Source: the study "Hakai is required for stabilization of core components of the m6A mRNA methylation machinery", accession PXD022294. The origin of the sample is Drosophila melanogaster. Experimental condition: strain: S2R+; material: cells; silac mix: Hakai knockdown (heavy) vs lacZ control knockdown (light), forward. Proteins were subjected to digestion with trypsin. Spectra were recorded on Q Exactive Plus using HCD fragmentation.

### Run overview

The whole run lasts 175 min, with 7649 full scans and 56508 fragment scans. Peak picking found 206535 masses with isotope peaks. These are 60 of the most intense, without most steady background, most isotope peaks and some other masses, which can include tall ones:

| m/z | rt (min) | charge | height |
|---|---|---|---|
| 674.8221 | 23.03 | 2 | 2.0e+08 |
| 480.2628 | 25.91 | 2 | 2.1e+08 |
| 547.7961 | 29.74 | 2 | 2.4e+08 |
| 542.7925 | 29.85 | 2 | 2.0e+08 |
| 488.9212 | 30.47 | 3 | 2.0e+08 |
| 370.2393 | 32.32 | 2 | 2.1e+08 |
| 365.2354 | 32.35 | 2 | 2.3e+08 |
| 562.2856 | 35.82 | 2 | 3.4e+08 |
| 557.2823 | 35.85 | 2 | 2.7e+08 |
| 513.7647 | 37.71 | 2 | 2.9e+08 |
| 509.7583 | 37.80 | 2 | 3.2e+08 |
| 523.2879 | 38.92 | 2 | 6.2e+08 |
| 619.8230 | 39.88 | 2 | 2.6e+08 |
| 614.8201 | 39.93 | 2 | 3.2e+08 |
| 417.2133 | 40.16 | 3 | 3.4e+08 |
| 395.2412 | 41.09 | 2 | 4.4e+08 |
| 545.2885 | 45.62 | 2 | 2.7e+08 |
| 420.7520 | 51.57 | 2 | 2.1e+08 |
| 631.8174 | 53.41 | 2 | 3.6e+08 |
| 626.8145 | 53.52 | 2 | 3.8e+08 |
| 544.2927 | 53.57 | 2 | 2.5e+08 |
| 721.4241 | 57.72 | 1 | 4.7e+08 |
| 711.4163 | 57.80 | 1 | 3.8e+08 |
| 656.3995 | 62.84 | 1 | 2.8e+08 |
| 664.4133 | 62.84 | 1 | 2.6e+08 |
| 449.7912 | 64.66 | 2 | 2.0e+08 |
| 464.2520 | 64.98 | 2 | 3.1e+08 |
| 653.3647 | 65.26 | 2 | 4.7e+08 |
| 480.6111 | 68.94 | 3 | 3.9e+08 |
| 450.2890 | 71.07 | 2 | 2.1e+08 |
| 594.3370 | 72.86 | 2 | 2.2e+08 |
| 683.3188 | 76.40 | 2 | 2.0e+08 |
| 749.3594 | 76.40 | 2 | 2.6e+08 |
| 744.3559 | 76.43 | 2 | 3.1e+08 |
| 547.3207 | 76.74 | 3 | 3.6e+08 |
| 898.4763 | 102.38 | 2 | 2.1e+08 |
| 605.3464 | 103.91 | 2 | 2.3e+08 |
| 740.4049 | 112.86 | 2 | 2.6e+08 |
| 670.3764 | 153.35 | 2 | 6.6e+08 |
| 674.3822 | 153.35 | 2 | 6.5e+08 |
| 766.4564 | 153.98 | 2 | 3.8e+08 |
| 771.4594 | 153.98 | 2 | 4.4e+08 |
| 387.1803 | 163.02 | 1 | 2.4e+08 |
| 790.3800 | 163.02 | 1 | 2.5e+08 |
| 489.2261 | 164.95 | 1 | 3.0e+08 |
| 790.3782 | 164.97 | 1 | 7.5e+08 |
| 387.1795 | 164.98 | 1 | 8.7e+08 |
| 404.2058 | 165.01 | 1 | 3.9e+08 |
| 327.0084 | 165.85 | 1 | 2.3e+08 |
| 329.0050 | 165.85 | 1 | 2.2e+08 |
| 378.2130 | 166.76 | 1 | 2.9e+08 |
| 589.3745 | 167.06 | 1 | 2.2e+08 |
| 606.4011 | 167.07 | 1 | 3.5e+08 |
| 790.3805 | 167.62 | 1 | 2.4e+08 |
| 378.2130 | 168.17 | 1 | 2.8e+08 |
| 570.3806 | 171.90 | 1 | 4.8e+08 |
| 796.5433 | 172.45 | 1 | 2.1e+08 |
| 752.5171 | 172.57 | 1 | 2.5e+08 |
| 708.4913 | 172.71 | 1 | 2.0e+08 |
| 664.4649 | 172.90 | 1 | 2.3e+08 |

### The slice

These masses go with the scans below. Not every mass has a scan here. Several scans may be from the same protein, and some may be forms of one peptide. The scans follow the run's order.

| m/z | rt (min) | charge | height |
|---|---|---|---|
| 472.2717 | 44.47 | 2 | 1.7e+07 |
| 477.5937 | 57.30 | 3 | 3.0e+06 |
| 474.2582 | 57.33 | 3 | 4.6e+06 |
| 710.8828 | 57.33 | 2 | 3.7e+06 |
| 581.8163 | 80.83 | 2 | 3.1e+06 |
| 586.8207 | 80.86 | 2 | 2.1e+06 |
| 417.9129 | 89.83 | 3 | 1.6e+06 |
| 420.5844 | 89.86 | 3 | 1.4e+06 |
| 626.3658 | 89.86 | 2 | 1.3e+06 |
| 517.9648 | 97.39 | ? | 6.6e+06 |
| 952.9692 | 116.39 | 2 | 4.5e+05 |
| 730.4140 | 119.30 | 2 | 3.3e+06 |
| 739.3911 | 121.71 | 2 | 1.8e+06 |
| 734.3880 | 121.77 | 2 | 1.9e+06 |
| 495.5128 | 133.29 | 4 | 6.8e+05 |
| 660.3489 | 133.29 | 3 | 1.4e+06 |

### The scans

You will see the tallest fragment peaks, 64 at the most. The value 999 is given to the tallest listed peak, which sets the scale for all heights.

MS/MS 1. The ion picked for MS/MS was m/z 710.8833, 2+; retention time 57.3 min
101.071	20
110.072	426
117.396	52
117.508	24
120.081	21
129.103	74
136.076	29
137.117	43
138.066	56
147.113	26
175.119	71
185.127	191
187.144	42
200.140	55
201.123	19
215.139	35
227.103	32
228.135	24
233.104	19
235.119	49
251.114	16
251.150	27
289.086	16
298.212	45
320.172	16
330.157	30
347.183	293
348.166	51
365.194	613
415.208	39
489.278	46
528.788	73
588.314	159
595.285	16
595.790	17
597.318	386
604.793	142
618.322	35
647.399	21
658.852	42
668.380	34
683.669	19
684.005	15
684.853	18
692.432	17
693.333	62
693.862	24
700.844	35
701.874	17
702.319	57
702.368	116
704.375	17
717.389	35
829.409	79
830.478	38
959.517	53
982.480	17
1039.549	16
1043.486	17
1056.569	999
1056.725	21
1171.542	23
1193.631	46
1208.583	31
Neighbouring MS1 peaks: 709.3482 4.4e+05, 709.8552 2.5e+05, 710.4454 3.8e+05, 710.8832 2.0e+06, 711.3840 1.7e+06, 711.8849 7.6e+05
Fragment ions: {"imm Q": 101.071, "imm H": 110.072, "y_1": 175.119, "a_2": 200.140, "int PE": 227.103, "b_2": 228.135, "int HP": 235.119, "int LH": 251.150, "b_3-H2O": 347.183, "b_3-NH3": 348.166, "b_3": 365.194, "y_4": 489.278, "y_9++": 528.788, "y_10-H2O++": 588.314, "y_10++": 597.318, "y_5": 618.322, "precursor-H2O++": 701.874, "precursor-NH3++": 702.368, "b_6": 704.375, "y_6": 717.389, "y_7": 830.478, "y_8": 959.517, "y_9-NH3": 1039.549, "y_9": 1056.569, "y_10": 1193.631}
Suggested sequence: NLHPELVESVQR
Confidence in the match: 99%
Other contenders: none in contention

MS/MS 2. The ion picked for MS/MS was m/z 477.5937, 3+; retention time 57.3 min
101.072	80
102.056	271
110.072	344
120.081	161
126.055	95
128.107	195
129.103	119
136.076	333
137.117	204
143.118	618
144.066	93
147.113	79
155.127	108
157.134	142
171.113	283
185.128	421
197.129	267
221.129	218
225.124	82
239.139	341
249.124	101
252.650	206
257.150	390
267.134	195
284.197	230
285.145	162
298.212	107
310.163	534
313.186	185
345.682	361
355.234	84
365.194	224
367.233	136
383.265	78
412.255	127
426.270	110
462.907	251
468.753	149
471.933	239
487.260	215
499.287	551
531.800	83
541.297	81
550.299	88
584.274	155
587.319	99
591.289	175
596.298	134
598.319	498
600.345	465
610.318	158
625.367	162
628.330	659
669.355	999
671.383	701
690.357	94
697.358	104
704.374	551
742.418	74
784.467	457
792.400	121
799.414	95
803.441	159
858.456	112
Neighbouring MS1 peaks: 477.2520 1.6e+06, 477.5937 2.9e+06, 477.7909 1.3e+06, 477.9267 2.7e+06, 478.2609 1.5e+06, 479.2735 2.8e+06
Relative to scan 1, this peptide measures about 10.01 Da heavier. The peaks in common include that scan's b_3 and b_6. Shifted by that mass: that scan's y_1 to 185.128, y_4 to 499.287, y_5 to 628.330.
Fragment ions: {"imm Q": 101.072, "imm E": 102.056, "imm H": 110.072, "y_1": 185.128, "y_2": 313.186, "b_3": 365.194, "y_3": 412.255, "y_4": 499.287, "b_5": 591.289, "y_5-H2O": 610.318, "y_5": 628.330, "b_6": 704.374, "b_7": 803.441}
Suggested sequence: NLHPELVESVQR(+10.01)
Confidence in the match: 99%
Other contenders: none in contention

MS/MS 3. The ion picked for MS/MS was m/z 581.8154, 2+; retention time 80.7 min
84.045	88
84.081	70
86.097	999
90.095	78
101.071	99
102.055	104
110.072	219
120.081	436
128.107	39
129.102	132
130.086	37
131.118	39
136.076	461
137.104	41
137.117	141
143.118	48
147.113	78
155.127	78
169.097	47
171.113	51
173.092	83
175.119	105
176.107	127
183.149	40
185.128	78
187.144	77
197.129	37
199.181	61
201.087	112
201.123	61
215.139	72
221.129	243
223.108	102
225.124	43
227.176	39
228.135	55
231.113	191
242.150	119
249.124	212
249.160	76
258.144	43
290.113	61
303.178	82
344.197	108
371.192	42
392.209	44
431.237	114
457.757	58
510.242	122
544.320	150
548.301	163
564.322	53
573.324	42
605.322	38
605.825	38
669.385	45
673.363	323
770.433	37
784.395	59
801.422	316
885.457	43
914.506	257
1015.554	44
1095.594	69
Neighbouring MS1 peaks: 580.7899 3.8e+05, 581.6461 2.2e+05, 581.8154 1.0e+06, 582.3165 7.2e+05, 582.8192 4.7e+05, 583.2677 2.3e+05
Fragment ions: {"imm E-H2O": 84.045, "imm L/I": 86.097, "imm Q": 101.071, "imm E": 102.055, "imm F": 120.081, "y_1": 175.119, "int TL-CO": 187.144, "int TL-H2O": 197.129, "int TL": 215.139, "a_2": 221.129, "b_2-H2O": 231.113, "int LQ": 242.150, "b_2": 249.124, "y_2": 303.178, "b_3-H2O": 344.197, "int LQE": 371.192, "y_6-H2O++": 392.209, "y_3": 431.237, "y_7++": 457.757, "y_4": 544.320, "y_5": 673.363, "y_6-NH3": 784.395, "y_6": 801.422, "y_7": 914.506, "y_8": 1015.554}
Suggested sequence: FTLQELQQR
Confidence in the match: 99%
Other contenders: none in contention

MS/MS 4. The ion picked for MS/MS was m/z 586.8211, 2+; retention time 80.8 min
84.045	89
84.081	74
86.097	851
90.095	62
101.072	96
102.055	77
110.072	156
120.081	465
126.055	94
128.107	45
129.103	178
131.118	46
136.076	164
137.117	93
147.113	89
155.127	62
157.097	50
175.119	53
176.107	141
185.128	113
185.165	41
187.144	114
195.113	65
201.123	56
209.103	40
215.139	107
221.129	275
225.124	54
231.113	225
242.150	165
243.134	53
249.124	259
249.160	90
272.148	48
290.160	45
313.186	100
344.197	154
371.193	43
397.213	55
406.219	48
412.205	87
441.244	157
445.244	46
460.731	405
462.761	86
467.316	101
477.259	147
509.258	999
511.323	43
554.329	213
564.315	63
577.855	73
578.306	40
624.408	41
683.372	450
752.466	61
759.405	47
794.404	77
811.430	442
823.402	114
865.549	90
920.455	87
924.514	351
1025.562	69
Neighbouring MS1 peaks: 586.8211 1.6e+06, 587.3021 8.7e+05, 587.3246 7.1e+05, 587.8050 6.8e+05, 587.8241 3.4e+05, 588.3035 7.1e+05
Against scan 3, this peptide measures about 10.01 Da heavier. Shared peaks include scan 3's b_2. Moved by the same mass: that scan's y_1 to 185.128, y_2 to 313.186, y_3 to 441.244, y_4 to 554.329, y_5 to 683.372.
Fragment ions: {"imm E-H2O": 84.045, "imm L/I": 86.097, "imm Q": 101.072, "imm E": 102.055, "imm F": 120.081, "y_1": 185.128, "int TL-CO": 187.144, "int TL": 215.139, "a_2": 221.129, "int EL-H2O": 225.124, "b_2-H2O": 231.113, "int LQ": 242.150, "int EL": 243.134, "b_2": 249.124, "y_2": 313.186, "b_3-H2O": 344.197, "int LQE": 371.193, "y_6-H2O++": 397.213, "y_6++": 406.219, "y_3": 441.244, "y_7++": 462.761, "y_4": 554.329, "precursor-NH3++": 578.306, "y_5": 683.372, "y_6-NH3": 794.404, "y_6": 811.430, "y_7": 924.514, "y_8": 1025.562}
Suggested sequence: FTLQELQQR(+10.01)
Confidence in the match: 99%
Other contenders: none in contention

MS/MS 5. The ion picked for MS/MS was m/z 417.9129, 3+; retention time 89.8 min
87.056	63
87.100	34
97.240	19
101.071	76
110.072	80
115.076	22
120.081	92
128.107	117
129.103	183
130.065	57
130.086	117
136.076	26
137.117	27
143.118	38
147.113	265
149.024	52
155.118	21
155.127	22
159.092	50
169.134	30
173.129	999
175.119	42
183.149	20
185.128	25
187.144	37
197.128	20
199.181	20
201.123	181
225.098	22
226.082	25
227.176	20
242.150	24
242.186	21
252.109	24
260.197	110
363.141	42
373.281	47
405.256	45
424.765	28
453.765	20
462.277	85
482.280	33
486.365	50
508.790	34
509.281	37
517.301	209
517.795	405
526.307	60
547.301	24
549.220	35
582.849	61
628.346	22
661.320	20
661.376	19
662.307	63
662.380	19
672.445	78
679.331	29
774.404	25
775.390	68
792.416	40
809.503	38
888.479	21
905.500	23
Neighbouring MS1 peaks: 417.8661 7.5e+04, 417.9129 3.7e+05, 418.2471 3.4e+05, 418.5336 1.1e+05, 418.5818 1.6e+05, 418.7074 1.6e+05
Fragment ions: {"imm N": 87.056, "imm Q": 101.071, "imm H": 110.072, "y_1-H2O": 129.103, "y_1-NH3": 130.086, "y_1": 147.113, "imm W": 159.092, "a_2": 173.129, "y_3++": 187.144, "int LL-CO": 199.181, "b_2": 201.123, "int LL": 227.176, "int LQ": 242.150, "y_2-H2O": 242.186, "int NH": 252.109, "y_2": 260.197, "y_3": 373.281, "y_6++": 405.256, "y_7-NH3++": 453.765, "y_7++": 462.277, "y_4": 486.365, "y_8-NH3++": 517.795, "y_8++": 526.307, "y_9++": 582.849, "y_5": 672.445, "y_6": 809.503}
Suggested sequence: SLQNHWLLLK
Confidence in the match: 99%
Other contenders: none in contention

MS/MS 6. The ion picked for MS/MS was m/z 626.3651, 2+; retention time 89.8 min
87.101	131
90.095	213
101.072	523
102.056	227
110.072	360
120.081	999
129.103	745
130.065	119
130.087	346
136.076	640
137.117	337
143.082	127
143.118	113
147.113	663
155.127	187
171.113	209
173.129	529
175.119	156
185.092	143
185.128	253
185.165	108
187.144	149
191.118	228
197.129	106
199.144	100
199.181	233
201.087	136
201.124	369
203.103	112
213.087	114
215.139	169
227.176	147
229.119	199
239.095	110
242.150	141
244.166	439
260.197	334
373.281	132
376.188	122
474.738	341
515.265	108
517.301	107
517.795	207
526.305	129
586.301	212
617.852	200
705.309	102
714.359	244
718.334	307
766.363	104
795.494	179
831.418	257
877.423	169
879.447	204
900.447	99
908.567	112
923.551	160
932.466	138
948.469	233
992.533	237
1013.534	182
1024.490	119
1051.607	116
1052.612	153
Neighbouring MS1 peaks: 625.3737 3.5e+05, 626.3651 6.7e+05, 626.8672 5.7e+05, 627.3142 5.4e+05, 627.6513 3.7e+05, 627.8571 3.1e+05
Same neutral mass as scan 5, at another charge and at about the same time. Shared peaks include that scan's b_2, y_1, y_2, y_3 and y_8++.
Fragment ions: {"imm Q": 101.072, "imm H": 110.072, "y_1-H2O": 129.103, "y_1-NH3": 130.087, "y_1": 147.113, "a_2": 173.129, "b_2": 201.124, "y_2": 260.197, "y_3": 373.281, "y_8-NH3++": 517.795, "y_8++": 526.305, "precursor-NH3++": 617.852, "b_6": 766.363, "b_7": 879.447, "y_7": 923.551, "b_8": 992.533, "y_8": 1051.607, "y_8 isotope": 1052.612}
Suggested sequence: SLQNHWLLLK
Confidence in the match: 99%
Other contenders: none in contention

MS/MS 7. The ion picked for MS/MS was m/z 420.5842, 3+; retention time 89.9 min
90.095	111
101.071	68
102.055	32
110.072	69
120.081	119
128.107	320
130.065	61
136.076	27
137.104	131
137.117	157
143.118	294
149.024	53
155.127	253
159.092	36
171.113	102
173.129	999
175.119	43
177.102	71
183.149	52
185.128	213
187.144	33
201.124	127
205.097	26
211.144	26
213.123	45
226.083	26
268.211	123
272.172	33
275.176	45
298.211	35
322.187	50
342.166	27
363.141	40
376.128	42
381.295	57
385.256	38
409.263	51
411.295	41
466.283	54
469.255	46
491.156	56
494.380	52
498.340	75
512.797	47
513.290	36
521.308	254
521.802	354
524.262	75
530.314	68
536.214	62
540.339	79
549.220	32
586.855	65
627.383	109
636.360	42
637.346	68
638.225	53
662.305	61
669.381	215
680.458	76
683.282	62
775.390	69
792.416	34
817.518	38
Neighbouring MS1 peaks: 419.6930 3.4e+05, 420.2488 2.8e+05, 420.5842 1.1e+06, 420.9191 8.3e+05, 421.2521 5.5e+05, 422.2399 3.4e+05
Relative to scan 5, this peptide measures about 8.01 Da heavier. The peaks in common include that scan's b_2. Moved by the same mass: scan 5's y_1 to 155.127, y_2 to 268.211, y_3 to 381.295, y_4 to 494.380, y_5 to 680.458.
Fragment ions: {"imm Q": 101.071, "imm H": 110.072, "y_1-H2O": 137.117, "y_1": 155.127, "imm W": 159.092, "a_2": 173.129, "b_2": 201.124, "y_2": 268.211, "y_3": 381.295, "y_6++": 409.263, "y_7++": 466.283, "y_4": 494.380, "y_8-NH3++": 521.802, "y_8++": 530.314, "y_9++": 586.855, "y_5": 680.458, "y_6": 817.518}
Suggested sequence: SLQNHWLLLK(+8.01)
Confidence in the match: 99%
Other contenders: none in contention

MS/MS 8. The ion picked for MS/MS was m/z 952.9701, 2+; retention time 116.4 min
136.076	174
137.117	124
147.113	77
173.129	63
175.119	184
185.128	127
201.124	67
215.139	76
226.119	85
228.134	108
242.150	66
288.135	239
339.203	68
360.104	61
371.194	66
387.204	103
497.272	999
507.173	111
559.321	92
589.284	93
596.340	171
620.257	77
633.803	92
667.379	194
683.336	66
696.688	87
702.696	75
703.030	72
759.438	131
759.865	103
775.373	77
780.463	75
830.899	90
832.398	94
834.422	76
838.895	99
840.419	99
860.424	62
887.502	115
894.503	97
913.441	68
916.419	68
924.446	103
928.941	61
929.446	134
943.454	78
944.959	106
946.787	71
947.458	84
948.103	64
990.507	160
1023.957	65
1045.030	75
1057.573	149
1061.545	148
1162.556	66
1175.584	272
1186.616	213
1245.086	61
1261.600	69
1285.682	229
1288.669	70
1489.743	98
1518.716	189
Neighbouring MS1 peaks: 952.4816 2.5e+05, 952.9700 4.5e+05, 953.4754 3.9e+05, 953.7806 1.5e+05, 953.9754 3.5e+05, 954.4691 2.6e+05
Fragment ions: {"imm Y": 136.076, "y_1": 185.128, "int DDE": 360.104, "y_4": 497.272, "b_4": 507.173, "y_5": 596.340, "b_5": 620.257, "y_6": 667.379, "y_7": 780.463, "y_8": 894.503, "y_9": 1057.573, "y_10": 1186.616, "y_11": 1285.682}
Suggested sequence: FDDEIVEYNIAVPTNR(+10.01)
Confidence in the match: 99%
Other contenders: none in contention

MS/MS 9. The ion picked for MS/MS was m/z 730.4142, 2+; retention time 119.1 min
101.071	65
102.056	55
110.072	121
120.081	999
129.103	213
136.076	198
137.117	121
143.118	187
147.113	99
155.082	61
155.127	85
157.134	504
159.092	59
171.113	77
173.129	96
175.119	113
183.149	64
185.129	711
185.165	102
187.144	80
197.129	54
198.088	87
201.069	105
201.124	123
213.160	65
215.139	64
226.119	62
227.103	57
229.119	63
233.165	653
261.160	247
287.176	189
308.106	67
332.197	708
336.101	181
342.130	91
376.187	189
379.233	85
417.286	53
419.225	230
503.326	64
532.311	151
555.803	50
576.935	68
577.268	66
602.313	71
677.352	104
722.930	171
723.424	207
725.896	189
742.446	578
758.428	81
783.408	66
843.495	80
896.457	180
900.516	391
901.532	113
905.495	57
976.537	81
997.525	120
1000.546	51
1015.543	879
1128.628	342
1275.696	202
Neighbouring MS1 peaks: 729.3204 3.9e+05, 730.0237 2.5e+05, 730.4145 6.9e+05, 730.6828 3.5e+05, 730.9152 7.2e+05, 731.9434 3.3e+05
Fragment ions: {"imm F": 120.081, "y_1-H2O": 129.103, "y_1": 147.113, "a_2": 157.134, "int LS-CO": 173.129, "b_2": 185.129, "int LS": 201.124, "int ID": 229.119, "int IF-CO": 233.165, "int IF": 261.160, "b_3": 332.197, "int FID": 376.187, "y_4": 419.225, "y_5": 532.311, "y_7": 742.446, "y_8": 843.495, "y_9": 900.516, "y_10-H2O": 997.525, "y_10": 1015.543, "b_11": 1128.628, "y_12": 1275.696}
Suggested sequence: AIFIDGTPLLSANK
Confidence in the match: 99%
Other contenders: none in contention

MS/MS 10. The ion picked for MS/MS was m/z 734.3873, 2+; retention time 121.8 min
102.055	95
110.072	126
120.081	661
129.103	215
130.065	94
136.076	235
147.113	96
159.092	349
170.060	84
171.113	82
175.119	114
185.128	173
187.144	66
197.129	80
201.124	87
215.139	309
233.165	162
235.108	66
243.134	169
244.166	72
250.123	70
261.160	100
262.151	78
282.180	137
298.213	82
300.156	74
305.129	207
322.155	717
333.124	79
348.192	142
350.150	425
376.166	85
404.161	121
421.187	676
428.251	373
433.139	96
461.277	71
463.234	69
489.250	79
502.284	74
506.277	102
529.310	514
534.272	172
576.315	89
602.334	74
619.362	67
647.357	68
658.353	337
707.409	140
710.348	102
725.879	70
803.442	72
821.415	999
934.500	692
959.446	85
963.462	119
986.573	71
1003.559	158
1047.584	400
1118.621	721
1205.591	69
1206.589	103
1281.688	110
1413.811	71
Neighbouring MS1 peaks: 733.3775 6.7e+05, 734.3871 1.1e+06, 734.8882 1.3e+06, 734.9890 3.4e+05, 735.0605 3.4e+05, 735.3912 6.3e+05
Fragment ions: {"imm E": 102.055, "imm Y": 136.076, "imm W": 159.092, "int AV": 171.113, "y_1": 175.119, "int AL": 185.128, "int YA": 235.108, "y_2": 262.151, "int ALL": 298.213, "a_2": 322.155, "int YAL": 348.192, "b_2": 350.150, "b_3": 421.187, "int YALL": 461.277, "a_4": 506.277, "y_5": 529.310, "b_4": 534.272, "a_5": 619.362, "b_5": 647.357, "y_6": 658.353, "precursor-NH3++": 725.879, "y_7": 821.415, "y_8": 934.500, "y_9": 1047.584, "y_10": 1118.621, "y_11": 1281.688}
Suggested sequence: WYALLYEPAVSR
Confidence in the match: 99%
Other contenders: none in contention

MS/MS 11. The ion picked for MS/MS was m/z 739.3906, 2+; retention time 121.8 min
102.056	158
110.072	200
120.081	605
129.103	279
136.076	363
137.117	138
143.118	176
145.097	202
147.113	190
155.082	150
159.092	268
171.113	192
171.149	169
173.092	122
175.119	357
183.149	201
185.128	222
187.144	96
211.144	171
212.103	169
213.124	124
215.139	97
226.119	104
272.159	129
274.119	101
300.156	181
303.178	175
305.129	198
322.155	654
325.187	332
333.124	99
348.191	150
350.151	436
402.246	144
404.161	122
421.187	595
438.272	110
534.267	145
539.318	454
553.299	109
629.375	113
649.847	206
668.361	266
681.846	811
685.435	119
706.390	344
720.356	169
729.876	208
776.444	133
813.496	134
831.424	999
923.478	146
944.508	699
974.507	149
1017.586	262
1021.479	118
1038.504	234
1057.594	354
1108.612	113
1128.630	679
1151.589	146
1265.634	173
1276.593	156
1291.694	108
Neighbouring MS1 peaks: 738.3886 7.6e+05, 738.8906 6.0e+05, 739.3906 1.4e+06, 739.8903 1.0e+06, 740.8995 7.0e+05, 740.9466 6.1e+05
Compared with scan 10, this peptide measures about 10.01 Da heavier. Shared peaks include that scan's b_2, b_3 and b_4. Moved by the same mass: that scan's y_1 to 185.128, y_2 to 272.159, y_5 to 539.318, y_6 to 668.361, y_7 to 831.424.
Fragment ions: {"imm E": 102.056, "imm Y": 136.076, "int AV-CO": 143.118, "imm W": 159.092, "int AV": 171.113, "y_1": 185.128, "y_2": 272.159, "a_2": 322.155, "int YAL": 348.191, "b_2": 350.151, "b_3": 421.187, "b_4": 534.267, "y_5": 539.318, "y_6": 668.361, "y_7": 831.424, "y_8": 944.508, "y_9": 1057.594, "y_10": 1128.630, "y_11": 1291.694}
Suggested sequence: WYALLYEPAVSR(+10.01)
Confidence in the match: 99%
Other contenders: none in contention

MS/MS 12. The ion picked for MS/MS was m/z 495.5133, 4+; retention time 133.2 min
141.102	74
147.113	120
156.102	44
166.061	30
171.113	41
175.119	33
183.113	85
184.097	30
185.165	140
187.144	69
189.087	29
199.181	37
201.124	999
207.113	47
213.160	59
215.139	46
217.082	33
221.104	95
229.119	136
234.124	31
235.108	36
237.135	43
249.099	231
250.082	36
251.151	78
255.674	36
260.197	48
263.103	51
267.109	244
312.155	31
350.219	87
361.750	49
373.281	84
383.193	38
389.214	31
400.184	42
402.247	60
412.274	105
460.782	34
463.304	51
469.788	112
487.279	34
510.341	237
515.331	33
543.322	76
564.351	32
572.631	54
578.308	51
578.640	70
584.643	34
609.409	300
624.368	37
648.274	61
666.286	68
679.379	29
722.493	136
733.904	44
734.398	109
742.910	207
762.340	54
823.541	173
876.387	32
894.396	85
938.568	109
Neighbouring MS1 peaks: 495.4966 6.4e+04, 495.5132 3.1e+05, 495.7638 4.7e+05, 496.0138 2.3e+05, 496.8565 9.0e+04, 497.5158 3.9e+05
Fragment ions: {"y_1": 147.113, "int LV-CO": 185.165, "y_3++": 187.144, "int TS": 189.087, "a_2": 201.124, "int LV": 213.160, "int TL": 215.139, "int DT": 217.082, "b_2": 229.119, "int FD-CO": 235.108, "int VH": 237.135, "int EH-H2O": 249.099, "int HL": 251.151, "y_4++": 255.674, "y_2": 260.197, "int FD": 263.103, "int EH": 267.109, "int LVH": 350.219, "y_6++": 361.750, "y_3": 373.281, "int PTSN": 400.184, "y_7++": 412.274, "y_8-H2O++": 460.782, "int LVHL": 463.304, "y_8++": 469.788, "y_4": 510.341, "y_9++": 543.322, "y_5": 609.409, "y_6": 722.493, "y_13-H2O++": 733.904, "y_13-NH3++": 734.398, "y_13++": 742.910, "b_7-H2O": 762.340, "y_7": 823.541, "b_8-H2O": 876.387, "b_8": 894.396, "y_8": 938.568}
Suggested sequence: DLEHPTSNFDTLVHLLK
Confidence in the match: 99%
Other contenders: none in contention

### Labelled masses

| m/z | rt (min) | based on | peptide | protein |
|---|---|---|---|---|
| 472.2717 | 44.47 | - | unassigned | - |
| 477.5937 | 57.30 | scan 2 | NLHPELVESVQR(+10.01) | Rcd5 |
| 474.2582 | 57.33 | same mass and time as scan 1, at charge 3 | NLHPELVESVQR | Rcd5 |
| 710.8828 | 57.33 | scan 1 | NLHPELVESVQR | Rcd5 |
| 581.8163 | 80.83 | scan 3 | FTLQELQQR | Rcd5 |
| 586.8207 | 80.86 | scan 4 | FTLQELQQR(+10.01) | Rcd5 |
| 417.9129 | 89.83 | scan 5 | SLQNHWLLLK | Rcd5 |
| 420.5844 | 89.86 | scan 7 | SLQNHWLLLK(+8.01) | Rcd5 |
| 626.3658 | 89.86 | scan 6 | SLQNHWLLLK | Rcd5 |
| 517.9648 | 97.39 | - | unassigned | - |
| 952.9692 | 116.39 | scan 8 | FDDEIVEYNIAVPTNR(+10.01) | Rcd5 |
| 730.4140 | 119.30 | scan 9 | AIFIDGTPLLSANK | Rcd5 |
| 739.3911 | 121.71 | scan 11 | WYALLYEPAVSR(+10.01) | Rcd5 |
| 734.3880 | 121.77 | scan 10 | WYALLYEPAVSR | Rcd5 |
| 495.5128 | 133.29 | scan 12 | DLEHPTSNFDTLVHLLK | SD03414p (E8NH21) |
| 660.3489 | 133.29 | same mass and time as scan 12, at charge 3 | DLEHPTSNFDTLVHLLK | SD03414p (E8NH21) |

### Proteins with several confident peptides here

- Scans 1, 2, 3, 4, 5, 6, 7, 8, 9, 10 and 11: 6 peptides of GH01794p (Rcd5, Q9VZJ3). These scans cover residues 102-117, 278-298, 306-317, 362-371 and 525-538 of its 578 residues.